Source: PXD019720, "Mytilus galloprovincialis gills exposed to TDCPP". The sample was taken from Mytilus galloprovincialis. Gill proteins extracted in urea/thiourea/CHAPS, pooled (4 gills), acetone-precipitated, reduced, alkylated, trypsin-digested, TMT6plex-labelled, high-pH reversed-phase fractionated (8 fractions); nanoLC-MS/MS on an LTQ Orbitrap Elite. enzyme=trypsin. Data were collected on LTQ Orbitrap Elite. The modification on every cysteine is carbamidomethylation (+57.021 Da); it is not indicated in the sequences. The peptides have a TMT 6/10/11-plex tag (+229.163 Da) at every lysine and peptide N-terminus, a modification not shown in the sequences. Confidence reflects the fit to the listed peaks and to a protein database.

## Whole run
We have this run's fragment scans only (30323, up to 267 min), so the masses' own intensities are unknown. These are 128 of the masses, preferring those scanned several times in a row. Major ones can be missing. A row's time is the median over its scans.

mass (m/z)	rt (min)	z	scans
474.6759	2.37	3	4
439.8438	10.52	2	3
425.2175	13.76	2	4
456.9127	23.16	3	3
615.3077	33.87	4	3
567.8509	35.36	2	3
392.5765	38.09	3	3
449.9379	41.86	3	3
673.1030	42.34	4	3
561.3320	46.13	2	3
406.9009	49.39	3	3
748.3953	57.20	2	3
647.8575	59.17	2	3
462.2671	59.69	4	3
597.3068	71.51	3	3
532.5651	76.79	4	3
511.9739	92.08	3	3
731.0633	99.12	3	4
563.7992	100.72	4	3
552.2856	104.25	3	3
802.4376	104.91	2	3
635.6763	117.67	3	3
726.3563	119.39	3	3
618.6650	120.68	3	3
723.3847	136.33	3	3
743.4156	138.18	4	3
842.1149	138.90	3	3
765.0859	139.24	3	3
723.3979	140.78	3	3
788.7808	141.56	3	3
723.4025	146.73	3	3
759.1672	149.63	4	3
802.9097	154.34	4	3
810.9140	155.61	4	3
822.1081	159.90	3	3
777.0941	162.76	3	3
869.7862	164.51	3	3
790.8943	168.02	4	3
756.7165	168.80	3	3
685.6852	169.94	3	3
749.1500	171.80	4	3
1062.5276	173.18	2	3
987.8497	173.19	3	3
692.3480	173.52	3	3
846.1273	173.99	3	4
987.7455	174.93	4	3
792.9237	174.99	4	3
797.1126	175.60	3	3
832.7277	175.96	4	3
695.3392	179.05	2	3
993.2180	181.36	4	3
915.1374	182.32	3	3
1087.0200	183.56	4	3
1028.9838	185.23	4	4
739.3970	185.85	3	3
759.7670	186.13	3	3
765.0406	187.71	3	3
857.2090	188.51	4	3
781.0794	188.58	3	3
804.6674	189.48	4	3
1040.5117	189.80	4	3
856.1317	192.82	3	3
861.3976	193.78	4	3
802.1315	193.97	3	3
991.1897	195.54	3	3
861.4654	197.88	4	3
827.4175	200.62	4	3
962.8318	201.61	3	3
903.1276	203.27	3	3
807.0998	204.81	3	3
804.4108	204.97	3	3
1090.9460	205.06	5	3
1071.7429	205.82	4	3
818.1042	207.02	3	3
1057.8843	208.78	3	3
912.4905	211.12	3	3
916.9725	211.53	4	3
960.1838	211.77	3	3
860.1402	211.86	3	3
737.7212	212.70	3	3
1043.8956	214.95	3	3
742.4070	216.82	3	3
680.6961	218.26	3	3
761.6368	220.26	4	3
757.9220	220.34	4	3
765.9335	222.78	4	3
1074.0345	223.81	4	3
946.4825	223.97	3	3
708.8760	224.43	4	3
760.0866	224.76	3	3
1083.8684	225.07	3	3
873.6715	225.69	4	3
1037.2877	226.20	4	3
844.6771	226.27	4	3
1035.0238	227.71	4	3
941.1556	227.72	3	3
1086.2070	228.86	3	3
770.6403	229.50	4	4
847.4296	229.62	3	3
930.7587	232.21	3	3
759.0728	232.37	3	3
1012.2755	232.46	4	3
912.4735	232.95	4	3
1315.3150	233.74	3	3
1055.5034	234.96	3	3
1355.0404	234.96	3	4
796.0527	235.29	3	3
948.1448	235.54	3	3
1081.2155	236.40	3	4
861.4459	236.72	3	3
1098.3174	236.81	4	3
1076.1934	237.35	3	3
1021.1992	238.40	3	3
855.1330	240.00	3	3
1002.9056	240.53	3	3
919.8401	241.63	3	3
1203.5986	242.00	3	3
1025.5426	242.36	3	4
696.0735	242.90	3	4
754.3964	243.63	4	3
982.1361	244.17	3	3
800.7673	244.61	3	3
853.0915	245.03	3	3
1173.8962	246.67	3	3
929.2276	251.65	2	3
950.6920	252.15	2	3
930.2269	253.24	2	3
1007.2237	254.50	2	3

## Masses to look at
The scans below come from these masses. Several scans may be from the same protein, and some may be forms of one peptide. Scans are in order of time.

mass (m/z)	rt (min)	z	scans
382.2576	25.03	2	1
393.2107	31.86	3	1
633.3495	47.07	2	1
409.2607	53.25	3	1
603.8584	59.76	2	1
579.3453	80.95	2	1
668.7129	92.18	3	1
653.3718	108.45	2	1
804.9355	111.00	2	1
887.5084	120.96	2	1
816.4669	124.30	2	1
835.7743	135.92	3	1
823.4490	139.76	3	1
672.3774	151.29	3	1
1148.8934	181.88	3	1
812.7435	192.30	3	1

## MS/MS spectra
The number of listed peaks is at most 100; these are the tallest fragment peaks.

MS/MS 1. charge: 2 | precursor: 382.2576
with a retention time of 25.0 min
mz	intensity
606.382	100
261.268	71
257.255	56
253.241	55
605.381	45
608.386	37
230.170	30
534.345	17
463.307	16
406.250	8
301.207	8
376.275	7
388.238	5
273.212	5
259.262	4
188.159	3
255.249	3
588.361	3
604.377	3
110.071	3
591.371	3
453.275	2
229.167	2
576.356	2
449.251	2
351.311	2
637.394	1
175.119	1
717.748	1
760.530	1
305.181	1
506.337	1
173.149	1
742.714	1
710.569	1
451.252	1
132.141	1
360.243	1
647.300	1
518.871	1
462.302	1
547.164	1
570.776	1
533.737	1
What each peak is: nothing assigned
ID: not identified

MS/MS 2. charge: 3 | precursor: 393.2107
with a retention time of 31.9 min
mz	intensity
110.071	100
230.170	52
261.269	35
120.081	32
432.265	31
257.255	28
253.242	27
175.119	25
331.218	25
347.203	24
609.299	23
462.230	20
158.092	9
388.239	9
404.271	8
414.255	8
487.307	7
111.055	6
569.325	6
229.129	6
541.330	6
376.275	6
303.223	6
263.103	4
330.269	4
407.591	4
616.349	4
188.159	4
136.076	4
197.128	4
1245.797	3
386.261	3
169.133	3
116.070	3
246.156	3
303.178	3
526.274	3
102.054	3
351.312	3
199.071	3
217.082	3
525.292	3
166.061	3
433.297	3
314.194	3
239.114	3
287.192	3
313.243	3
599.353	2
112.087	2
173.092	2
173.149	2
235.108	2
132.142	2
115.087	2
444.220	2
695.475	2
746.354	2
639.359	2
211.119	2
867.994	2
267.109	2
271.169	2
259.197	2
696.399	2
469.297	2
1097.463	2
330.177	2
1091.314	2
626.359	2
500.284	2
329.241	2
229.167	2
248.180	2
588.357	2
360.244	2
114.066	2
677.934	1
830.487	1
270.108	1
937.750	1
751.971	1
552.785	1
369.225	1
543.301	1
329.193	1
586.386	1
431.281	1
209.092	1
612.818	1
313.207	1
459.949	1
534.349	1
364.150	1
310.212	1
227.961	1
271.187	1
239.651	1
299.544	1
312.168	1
What each peak is: 175.119 is y1+, 246.156 is y2+, 347.203 is y3+, 462.230 is y4+, 609.299 is y5+, 746.354 is y6+, 331.218 is b1+, 432.265 is b2+, 569.325 is b3+, 158.092 is y1-NH3+, 229.129 is y2-NH3+, 329.193 is y3-H2O+, 330.177 is y3-NH3+, 444.220 is y4-H2O+, 414.255 is b2-H2O+, 303.223 is a1+, 404.271 is a2+, 541.330 is a3+, 173.092 is int TA, 199.071 is int DT-H2O, 211.119 is int TH-CO, 217.082 is int DT, 235.108 is int FD-CO, 239.114 is int TH, 263.103 is int FD, 364.150 is int FDT, 110.071 is imm H, 112.087 is imm R-NH3, 120.081 is imm F, 230.170 is cleaved tag
ID: TTHFDTAR
Confidence: 0.99
From: Uncharacterized protein (MGAL_10B080878, A0A8B6C6B4)

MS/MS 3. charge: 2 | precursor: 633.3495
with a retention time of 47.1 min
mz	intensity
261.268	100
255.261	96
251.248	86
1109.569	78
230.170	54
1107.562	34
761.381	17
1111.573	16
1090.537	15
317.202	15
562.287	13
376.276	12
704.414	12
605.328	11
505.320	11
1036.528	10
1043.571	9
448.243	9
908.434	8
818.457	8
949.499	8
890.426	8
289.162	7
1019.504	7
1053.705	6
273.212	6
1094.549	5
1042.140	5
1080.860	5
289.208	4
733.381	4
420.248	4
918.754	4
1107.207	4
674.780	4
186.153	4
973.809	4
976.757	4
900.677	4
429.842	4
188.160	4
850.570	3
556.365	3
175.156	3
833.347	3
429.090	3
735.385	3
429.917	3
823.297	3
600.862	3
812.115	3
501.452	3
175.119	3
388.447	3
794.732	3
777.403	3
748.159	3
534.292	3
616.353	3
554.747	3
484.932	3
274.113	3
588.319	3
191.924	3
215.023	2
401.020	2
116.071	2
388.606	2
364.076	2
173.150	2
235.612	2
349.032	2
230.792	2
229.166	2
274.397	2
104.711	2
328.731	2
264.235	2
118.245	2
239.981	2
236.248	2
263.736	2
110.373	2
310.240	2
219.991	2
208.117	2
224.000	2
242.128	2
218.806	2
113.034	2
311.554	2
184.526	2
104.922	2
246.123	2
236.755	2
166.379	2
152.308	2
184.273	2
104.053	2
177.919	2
What each peak is: 376.276 is y1+, 505.320 is y2+, 704.414 is y4+, 818.457 is y5+, 949.499 is y6+, 317.202 is b1+, 448.243 is b2+, 562.287 is b3+, 761.381 is b5+, 890.426 is b6+, 616.353 is y3-NH3+, 289.208 is a1+, 420.248 is a2+, 534.292 is a3+, 104.053 is imm M, 230.170 is cleaved tag
ID: SMNAQEK
Confidence: 0.90
From: Uncharacterized protein (MGAL_10B080878, A0A8B6C6B4)

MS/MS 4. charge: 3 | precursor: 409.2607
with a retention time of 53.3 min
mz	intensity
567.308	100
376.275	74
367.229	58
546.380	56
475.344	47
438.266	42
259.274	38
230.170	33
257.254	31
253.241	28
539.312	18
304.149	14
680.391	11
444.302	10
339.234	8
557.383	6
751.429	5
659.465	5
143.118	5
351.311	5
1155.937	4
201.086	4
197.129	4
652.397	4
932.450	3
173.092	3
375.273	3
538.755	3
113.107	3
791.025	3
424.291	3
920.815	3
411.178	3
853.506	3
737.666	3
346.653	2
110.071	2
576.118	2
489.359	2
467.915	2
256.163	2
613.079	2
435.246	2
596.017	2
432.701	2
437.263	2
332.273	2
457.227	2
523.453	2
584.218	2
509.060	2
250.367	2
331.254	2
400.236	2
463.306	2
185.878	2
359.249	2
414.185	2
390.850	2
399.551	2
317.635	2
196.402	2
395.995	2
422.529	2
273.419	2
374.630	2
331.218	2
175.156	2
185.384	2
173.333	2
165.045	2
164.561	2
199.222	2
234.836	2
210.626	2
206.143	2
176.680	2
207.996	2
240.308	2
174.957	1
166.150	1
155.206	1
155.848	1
What each peak is: 376.275 is y1+, 475.344 is y2+, 546.380 is y3+, 659.465 is y4+, 367.229 is b1+, 438.266 is b2+, 567.308 is b3+, 680.391 is b4+, 751.429 is b5+, 359.249 is y1-NH3+, 339.234 is a1+, 539.312 is a3+, 652.397 is a4+, 173.092 is int AE-CO, 201.086 is int AE, 110.071 is imm H, 230.170 is cleaved tag
ID: HAEIAVK
Confidence: 0.99
From: UspA domain-containing protein (MGAL_10B078756, A0A8B6DM95)

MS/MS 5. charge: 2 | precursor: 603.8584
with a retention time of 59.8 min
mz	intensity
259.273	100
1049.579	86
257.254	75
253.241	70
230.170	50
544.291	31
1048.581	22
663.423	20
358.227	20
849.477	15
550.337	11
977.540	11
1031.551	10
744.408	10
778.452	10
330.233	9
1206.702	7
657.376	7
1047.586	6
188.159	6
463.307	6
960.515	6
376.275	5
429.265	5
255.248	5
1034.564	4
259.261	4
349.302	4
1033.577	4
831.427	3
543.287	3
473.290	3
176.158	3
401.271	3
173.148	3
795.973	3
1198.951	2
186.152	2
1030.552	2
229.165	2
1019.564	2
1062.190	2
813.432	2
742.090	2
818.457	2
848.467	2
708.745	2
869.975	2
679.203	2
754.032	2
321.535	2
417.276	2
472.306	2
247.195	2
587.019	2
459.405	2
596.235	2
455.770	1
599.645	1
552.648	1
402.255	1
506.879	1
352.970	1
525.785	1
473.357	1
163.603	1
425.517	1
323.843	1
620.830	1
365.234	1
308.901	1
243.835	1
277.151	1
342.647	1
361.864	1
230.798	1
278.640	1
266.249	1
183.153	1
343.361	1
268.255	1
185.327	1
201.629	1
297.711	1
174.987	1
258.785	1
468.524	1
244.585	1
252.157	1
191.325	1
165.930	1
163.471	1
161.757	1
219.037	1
What each peak is: 376.275 is y1+, 463.307 is y2+, 550.337 is y3+, 663.423 is y4+, 778.452 is y5+, 358.227 is b1+, 429.265 is b2+, 544.291 is b3+, 657.376 is b4+, 744.408 is b5+, 813.432 is b6-H2O+, 330.233 is a1+, 401.271 is a2+, 1206.702 is precursor+, 230.170 is cleaved tag
ID: QADLSSK
Confidence: 0.99
From: Extended synaptotagmin-2 (MGAL_10B067209, A0A8B6FLN2)

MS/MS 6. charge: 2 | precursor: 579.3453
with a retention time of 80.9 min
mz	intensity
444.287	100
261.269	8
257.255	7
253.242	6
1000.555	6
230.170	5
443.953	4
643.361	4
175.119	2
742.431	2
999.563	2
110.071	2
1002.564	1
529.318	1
What each peak is: 175.119 is y1+, 529.318 is b3+, 643.361 is b4+, 742.431 is b5+, 230.170 is cleaved tag
ID: AEVNVLQR
Confidence: 0.90
From: Centrosomal protein CEP164 (MGAL_10B014556, A0A8B6BQ99)

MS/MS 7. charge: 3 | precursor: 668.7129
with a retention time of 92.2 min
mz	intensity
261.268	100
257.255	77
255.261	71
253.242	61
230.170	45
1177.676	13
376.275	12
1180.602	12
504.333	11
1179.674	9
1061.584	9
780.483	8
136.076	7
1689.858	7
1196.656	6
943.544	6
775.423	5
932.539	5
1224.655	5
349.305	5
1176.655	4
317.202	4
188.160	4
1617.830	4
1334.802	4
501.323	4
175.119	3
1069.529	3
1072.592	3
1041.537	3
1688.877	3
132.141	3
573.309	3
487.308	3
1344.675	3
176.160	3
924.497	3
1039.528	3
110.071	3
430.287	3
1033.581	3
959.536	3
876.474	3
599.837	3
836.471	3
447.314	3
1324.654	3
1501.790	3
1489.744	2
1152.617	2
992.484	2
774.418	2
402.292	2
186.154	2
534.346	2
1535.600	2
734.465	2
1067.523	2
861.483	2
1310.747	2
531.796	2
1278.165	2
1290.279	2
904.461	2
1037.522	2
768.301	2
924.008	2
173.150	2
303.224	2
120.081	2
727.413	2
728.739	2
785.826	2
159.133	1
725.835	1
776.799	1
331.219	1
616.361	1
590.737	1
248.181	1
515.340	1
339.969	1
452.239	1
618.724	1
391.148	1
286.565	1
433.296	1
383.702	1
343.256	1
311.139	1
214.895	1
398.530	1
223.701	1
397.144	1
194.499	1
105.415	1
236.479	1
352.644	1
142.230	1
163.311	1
What each peak is: 376.275 is y1+, 504.333 is y2+, 780.483 is y4+, 943.544 is y5+, 1072.592 is y6+, 331.219 is b1+, 932.539 is b4+, 1061.584 is b5+, 1224.655 is b6+, 487.308 is y2-NH3+, 303.224 is a1+, 1196.656 is a6+, 136.076 is imm Y, 230.170 is cleaved tag
ID: TKEDEYIYQK
Confidence: 0.90
From: Chitin synthase (MGAL_10B070611, A0A8B6FB78)

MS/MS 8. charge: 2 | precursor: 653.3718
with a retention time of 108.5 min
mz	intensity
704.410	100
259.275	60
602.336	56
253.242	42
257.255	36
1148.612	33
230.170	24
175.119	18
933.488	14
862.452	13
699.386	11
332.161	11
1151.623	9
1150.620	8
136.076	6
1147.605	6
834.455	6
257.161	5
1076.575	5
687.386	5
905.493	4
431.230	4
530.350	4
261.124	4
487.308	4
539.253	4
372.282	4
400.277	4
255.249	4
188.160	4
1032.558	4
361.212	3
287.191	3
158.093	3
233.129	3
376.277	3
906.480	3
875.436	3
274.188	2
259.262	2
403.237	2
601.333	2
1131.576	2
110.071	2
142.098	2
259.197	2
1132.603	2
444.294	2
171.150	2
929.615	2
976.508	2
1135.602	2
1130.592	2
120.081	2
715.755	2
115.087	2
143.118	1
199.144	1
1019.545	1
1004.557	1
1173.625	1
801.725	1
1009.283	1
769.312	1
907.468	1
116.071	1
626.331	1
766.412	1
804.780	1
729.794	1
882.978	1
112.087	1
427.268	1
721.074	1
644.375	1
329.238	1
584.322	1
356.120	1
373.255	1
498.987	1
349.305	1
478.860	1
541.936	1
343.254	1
What each peak is: 175.119 is y1+, 274.188 is y2+, 373.255 is y3+, 444.294 is y4+, 704.410 is y6+, 1019.545 is y9+, 287.191 is b1+, 400.277 is b2+, 487.308 is b3+, 602.336 is b4+, 699.386 is b5+, 862.452 is b6+, 933.488 is b7+, 1032.558 is b8+, 158.093 is y1-NH3+, 257.161 is y2-NH3+, 427.268 is y4-NH3+, 687.386 is y6-NH3+, 584.322 is b4-H2O+, 259.197 is a1+, 372.282 is a2+, 834.455 is a6+, 905.493 is a7+, 1004.557 is a8+, 171.150 is int VV-CO, 199.144 is int VV, 233.129 is int PY-CO, 261.124 is int PY, 332.161 is int PYA, 431.230 is int PYAV, 112.087 is imm R-NH3, 136.076 is imm Y, 230.170 is cleaved tag
ID: GLSDPYAVVR
Confidence: 0.99
From: Extended synaptotagmin-2 (MGAL_10B067209, A0A8B6FLN2)

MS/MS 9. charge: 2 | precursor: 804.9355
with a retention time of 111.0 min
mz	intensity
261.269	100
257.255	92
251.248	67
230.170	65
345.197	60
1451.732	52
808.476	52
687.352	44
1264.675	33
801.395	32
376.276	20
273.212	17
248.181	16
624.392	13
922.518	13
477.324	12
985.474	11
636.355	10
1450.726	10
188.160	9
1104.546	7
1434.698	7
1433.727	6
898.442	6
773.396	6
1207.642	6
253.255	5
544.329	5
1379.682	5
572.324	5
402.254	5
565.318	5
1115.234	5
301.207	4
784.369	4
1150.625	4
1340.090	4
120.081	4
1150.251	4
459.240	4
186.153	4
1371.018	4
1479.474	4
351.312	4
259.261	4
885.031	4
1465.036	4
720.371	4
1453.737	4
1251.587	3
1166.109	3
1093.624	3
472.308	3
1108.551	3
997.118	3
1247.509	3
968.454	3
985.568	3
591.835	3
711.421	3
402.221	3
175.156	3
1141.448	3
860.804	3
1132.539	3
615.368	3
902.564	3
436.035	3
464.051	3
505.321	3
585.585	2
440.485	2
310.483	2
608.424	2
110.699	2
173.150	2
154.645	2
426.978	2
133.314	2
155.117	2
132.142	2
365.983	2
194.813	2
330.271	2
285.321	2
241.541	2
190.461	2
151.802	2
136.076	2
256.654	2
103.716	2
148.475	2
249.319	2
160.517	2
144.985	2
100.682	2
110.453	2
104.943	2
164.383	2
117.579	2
What each peak is: 376.276 is y1+, 477.324 is y2+, 624.392 is y3+, 711.421 is y4+, 808.476 is y5+, 922.518 is y6+, 1150.625 is y8+, 1207.642 is y9+, 1264.675 is y10+, 345.197 is b1+, 402.221 is b2+, 459.240 is b3+, 572.324 is b4+, 687.352 is b5+, 801.395 is b6+, 898.442 is b7+, 985.474 is b8+, 1132.539 is b9+, 784.369 is b6-NH3+, 968.454 is b8-NH3+, 544.329 is a4+, 773.396 is a6+, 1104.546 is a9+, 120.081 is imm F, 230.170 is cleaved tag
ID: N(+0.98)GGLDNPSFTK
Confidence: 0.99
From: Amino acid transporter (MGAL_10B071630, A0A8B6D7L2)

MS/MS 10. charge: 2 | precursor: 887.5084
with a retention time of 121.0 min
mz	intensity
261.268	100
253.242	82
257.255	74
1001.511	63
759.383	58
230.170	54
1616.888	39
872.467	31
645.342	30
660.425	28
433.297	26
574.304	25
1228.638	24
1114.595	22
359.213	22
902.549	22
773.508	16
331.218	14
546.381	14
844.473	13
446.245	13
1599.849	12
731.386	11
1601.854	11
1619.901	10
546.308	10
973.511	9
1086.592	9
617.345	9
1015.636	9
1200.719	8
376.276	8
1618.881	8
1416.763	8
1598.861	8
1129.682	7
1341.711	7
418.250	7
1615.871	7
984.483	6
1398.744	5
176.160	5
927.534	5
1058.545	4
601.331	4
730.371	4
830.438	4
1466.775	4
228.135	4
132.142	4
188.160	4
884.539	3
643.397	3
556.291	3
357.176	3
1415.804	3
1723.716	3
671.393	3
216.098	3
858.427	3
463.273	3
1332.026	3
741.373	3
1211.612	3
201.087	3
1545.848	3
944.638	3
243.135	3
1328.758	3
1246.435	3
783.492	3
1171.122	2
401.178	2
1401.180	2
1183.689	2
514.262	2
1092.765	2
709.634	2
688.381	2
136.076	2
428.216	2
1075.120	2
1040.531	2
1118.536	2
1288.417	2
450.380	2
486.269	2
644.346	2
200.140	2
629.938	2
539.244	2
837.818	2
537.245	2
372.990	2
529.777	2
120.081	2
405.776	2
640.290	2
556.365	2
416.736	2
What each peak is: 376.276 is y1+, 433.297 is y2+, 546.381 is y3+, 660.425 is y4+, 773.508 is y5+, 902.549 is y6+, 1015.636 is y7+, 1129.682 is y8+, 1200.719 is y9+, 1415.804 is y11+, 359.213 is b1+, 446.245 is b2+, 574.304 is b3+, 645.342 is b4+, 759.383 is b5+, 872.467 is b6+, 1001.511 is b7+, 1114.595 is b8+, 1228.638 is b9+, 1341.711 is b10+, 1398.744 is b11+, 643.397 is y4-NH3+, 884.539 is y6-H2O+, 1183.689 is y9-NH3+, 556.291 is b3-H2O+, 741.373 is b5-H2O+, 984.483 is b7-NH3+, 1211.612 is b9-NH3+, 331.218 is a1+, 418.250 is a2+, 546.308 is a3+, 617.345 is a4+, 731.386 is a5+, 844.473 is a6+, 973.511 is a7+, 200.140 is int NI-CO, 216.098 is int SQ, 228.135 is int NI, 243.135 is int IE, 357.176 is int NIE, 401.178 is int SQAN, 428.216 is int ANIE, 230.170 is cleaved tag
ID: ESQANIEINLGK
Confidence: 0.99
From: Uncharacterized protein (MGAL_10B029100, A0A8B6DM52)

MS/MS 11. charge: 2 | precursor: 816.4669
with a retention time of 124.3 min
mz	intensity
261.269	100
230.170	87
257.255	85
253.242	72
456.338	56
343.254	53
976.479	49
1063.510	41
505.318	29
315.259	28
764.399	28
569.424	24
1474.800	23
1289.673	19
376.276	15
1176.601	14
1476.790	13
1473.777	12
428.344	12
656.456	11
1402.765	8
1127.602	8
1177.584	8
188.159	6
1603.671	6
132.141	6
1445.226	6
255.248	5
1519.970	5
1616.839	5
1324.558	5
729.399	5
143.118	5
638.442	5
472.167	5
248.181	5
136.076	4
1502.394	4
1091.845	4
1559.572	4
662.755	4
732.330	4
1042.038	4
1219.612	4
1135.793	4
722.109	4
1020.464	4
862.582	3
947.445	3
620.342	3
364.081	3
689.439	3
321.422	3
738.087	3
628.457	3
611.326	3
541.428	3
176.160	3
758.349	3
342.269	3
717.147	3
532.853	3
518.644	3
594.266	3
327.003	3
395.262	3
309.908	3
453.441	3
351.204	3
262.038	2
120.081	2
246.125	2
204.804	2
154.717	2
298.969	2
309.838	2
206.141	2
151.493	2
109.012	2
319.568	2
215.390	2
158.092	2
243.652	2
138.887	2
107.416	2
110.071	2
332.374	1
What each peak is: 376.276 is y1+, 505.318 is y2+, 620.342 is y3+, 764.399 is y5+, 976.479 is y7+, 1063.510 is y8+, 1176.601 is y9+, 1289.673 is y10+, 343.254 is b1+, 456.338 is b2+, 569.424 is b3+, 656.456 is b4+, 638.442 is b4-H2O+, 315.259 is a1+, 428.344 is a2+, 541.428 is a3+, 628.457 is a4+, 472.167 is int PDGSD, 230.170 is cleaved tag
ID: LIISPDGSDEK
Confidence: 0.99
From: Sortilin-related receptor (MGAL_10B015520, A0A8B6DU92)

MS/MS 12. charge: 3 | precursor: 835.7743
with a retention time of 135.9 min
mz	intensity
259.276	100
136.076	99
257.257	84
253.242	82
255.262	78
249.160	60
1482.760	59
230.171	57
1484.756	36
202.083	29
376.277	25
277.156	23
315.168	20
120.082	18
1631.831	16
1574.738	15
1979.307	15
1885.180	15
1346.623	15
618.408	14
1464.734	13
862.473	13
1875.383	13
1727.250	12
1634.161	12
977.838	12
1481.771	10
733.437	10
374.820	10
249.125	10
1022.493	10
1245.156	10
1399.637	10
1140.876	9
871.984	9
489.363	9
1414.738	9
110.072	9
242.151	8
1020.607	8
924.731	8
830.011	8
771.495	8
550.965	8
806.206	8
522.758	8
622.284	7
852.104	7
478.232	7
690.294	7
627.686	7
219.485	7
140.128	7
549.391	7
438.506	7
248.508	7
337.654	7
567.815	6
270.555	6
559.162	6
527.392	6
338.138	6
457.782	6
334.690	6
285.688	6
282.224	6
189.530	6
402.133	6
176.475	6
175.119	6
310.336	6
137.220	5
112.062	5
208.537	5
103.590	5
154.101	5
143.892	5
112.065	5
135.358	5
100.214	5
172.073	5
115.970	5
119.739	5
What each peak is: nothing assigned
ID: unknown

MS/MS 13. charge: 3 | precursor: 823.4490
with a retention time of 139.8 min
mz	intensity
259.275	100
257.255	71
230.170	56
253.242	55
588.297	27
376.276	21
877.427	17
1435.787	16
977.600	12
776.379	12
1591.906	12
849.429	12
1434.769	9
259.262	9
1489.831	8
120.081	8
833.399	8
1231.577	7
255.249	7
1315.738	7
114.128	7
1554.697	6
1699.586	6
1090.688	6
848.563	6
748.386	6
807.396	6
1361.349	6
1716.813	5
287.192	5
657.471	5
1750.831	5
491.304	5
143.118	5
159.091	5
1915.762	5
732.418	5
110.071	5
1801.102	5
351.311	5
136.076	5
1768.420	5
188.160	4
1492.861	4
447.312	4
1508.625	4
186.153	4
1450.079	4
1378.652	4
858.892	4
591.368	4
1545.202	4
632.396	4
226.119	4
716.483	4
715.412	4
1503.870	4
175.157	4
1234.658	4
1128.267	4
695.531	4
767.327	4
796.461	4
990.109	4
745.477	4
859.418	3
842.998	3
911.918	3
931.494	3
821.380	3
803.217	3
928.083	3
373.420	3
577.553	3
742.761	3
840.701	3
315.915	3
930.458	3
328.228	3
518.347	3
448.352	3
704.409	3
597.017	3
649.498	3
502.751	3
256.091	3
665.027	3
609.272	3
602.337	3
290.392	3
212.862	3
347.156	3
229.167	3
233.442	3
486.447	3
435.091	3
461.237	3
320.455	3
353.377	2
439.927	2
What each peak is: 376.276 is y1+, 491.304 is y2+, 848.563 is y3+, 977.600 is y4+, 1090.688 is y5+, 1591.906 is y10+, 796.461 is y10++, 287.192 is b1+, 588.297 is b3+, 776.379 is b5+, 877.427 is b6+, 1231.577 is b10+, 1378.652 is b11+, 859.418 is b6-H2O+, 748.386 is a5+, 849.429 is a6+, 120.081 is imm F, 159.091 is imm W, 230.170 is cleaved tag
ID: GWDTSTPAGEFIEKDK
Confidence: 0.99
From: Oxaloacetate tautomerase FAHD1, mitochondrial (MGAL_10B071490, A0A8B6D5D2)

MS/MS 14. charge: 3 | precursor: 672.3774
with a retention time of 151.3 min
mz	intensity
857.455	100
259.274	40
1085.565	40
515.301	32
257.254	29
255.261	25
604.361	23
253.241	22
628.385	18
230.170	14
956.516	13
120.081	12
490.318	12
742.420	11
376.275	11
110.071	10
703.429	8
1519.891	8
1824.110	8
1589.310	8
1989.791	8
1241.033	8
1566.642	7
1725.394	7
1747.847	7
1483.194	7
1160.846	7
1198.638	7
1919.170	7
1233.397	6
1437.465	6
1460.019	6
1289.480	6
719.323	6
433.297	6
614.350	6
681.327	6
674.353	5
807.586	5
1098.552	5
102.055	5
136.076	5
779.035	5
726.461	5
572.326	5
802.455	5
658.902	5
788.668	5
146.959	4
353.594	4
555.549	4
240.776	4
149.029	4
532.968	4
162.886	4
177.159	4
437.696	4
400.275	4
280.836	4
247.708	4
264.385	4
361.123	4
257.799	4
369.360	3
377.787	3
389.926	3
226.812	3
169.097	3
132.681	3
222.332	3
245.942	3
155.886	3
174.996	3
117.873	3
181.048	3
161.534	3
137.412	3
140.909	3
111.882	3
What each peak is: 376.275 is y1+, 433.297 is y2+, 490.318 is y3+, 604.361 is y4+, 703.429 is y5+, 400.275 is b2+, 515.301 is b3+, 628.385 is b4+, 857.455 is b6+, 956.516 is b7+, 1085.565 is b8+, 1198.638 is b9+, 102.055 is imm E, 230.170 is cleaved tag
ID: GIDINDVEINVNGGK
Confidence: 0.99
From: Amino acid transporter (MGAL_10B071630, A0A8B6D7L2)

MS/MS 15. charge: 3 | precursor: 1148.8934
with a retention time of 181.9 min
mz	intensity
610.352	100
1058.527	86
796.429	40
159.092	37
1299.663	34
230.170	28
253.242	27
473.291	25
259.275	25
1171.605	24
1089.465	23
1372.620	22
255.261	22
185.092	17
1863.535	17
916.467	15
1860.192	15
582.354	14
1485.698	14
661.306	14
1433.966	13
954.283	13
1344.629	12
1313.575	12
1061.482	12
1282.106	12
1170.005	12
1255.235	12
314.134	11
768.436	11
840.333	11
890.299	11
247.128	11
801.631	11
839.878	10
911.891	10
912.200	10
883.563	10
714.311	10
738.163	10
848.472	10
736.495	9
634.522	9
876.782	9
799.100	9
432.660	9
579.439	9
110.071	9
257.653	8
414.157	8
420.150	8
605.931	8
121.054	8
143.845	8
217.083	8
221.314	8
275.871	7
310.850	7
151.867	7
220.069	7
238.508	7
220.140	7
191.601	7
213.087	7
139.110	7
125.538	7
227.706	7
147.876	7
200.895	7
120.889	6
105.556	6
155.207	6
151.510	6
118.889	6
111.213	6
What each peak is: 247.128 is y2+, 661.306 is y6+, 473.291 is b3+, 610.352 is b4+, 796.429 is b5+, 1058.527 is b7+, 1171.605 is b8+, 1299.663 is b9+, 582.354 is a4+, 768.436 is a5+, 314.134 is int PSE, 110.071 is imm H, 159.092 is imm W, 230.170 is cleaved tag
ID: AATHWFDLQPDEDDCKPVSLPSETDL
Confidence: 0.90
From: Extended synaptotagmin-2 (MGAL_10B067209, A0A8B6FLN2)

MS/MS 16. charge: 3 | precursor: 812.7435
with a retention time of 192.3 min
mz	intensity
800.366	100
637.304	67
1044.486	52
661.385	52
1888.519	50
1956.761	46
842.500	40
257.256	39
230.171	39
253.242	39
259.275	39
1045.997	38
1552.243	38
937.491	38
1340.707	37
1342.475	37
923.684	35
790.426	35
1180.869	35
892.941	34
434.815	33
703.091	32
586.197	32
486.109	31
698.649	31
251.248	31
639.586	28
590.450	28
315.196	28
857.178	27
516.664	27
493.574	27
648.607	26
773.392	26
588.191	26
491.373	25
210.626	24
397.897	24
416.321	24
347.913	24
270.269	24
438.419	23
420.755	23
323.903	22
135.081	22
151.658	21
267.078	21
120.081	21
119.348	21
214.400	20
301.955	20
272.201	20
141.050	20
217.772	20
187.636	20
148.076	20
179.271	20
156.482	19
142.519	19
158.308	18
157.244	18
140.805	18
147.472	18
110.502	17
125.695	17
What each peak is: 661.385 is y5+, 790.426 is y6+, 937.491 is y7+, 637.304 is b3+, 800.366 is b4+, 1044.486 is b6+, 773.392 is y6-NH3+, 120.081 is imm F, 230.171 is cleaved tag
ID: EYDYPFENLVFEGGGNK
Confidence: 0.90
From: Uncharacterized protein (MGAL_10B023592, A0A8B6C865)

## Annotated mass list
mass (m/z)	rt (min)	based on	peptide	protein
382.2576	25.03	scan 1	unlabelled	-
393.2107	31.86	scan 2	TTHFDTAR	Uncharacterized protein (A0A8B6C6B4)
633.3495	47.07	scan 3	SMNAQEK	Uncharacterized protein (A0A8B6C6B4)
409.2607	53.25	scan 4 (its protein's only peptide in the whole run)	HAEIAVK	UspA domain-containing protein (A0A8B6DM95) (rests on one peptide)
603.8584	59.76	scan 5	QADLSSK	Extended synaptotagmin-2 (A0A8B6FLN2)
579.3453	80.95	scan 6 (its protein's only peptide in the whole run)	AEVNVLQR	Centrosomal protein CEP164 (A0A8B6BQ99) (rests on one peptide)
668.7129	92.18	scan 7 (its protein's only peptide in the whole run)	TKEDEYIYQK	Chitin synthase (A0A8B6FB78) (rests on one peptide)
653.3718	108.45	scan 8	GLSDPYAVVR	Extended synaptotagmin-2 (A0A8B6FLN2)
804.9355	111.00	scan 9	N(+0.98)GGLDNPSFTK	Amino acid transporter (A0A8B6D7L2)
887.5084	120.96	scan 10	ESQANIEINLGK	Uncharacterized protein (A0A8B6DM52)
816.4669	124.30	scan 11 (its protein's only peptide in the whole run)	LIISPDGSDEK	Sortilin-related receptor (A0A8B6DU92) (rests on one peptide)
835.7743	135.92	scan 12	unlabelled	-
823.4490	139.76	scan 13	GWDTSTPAGEFIEKDK	Oxaloacetate tautomerase FAHD1, mitochondrial (A0A8B6D5D2)
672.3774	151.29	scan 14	GIDINDVEINVNGGK	Amino acid transporter (A0A8B6D7L2)
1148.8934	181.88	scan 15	AATHWFDLQPDEDDCKPVSLPSETDL	Extended synaptotagmin-2 (A0A8B6FLN2)
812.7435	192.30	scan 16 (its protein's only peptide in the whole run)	EYDYPFENLVFEGGGNK	Uncharacterized protein (A0A8B6C865) (rests on one peptide)

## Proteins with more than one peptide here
- Scans 2 and 3: 2 peptides of Uncharacterized protein (MGAL_10B080878, A0A8B6C6B4). These scans cover residues 84-91 and 340-346 of its 624 residues.
- Scans 5, 8 and 15: 3 peptides of Extended synaptotagmin-2 (MGAL_10B067209, A0A8B6FLN2). These scans cover residues 208-217, 640-646 and 681-706 of its 706 residues.
- Scans 9 and 14: 2 peptides of Amino acid transporter (MGAL_10B071630, A0A8B6D7L2). These scans cover residues 312-326 and 331-341 of its 342 residues.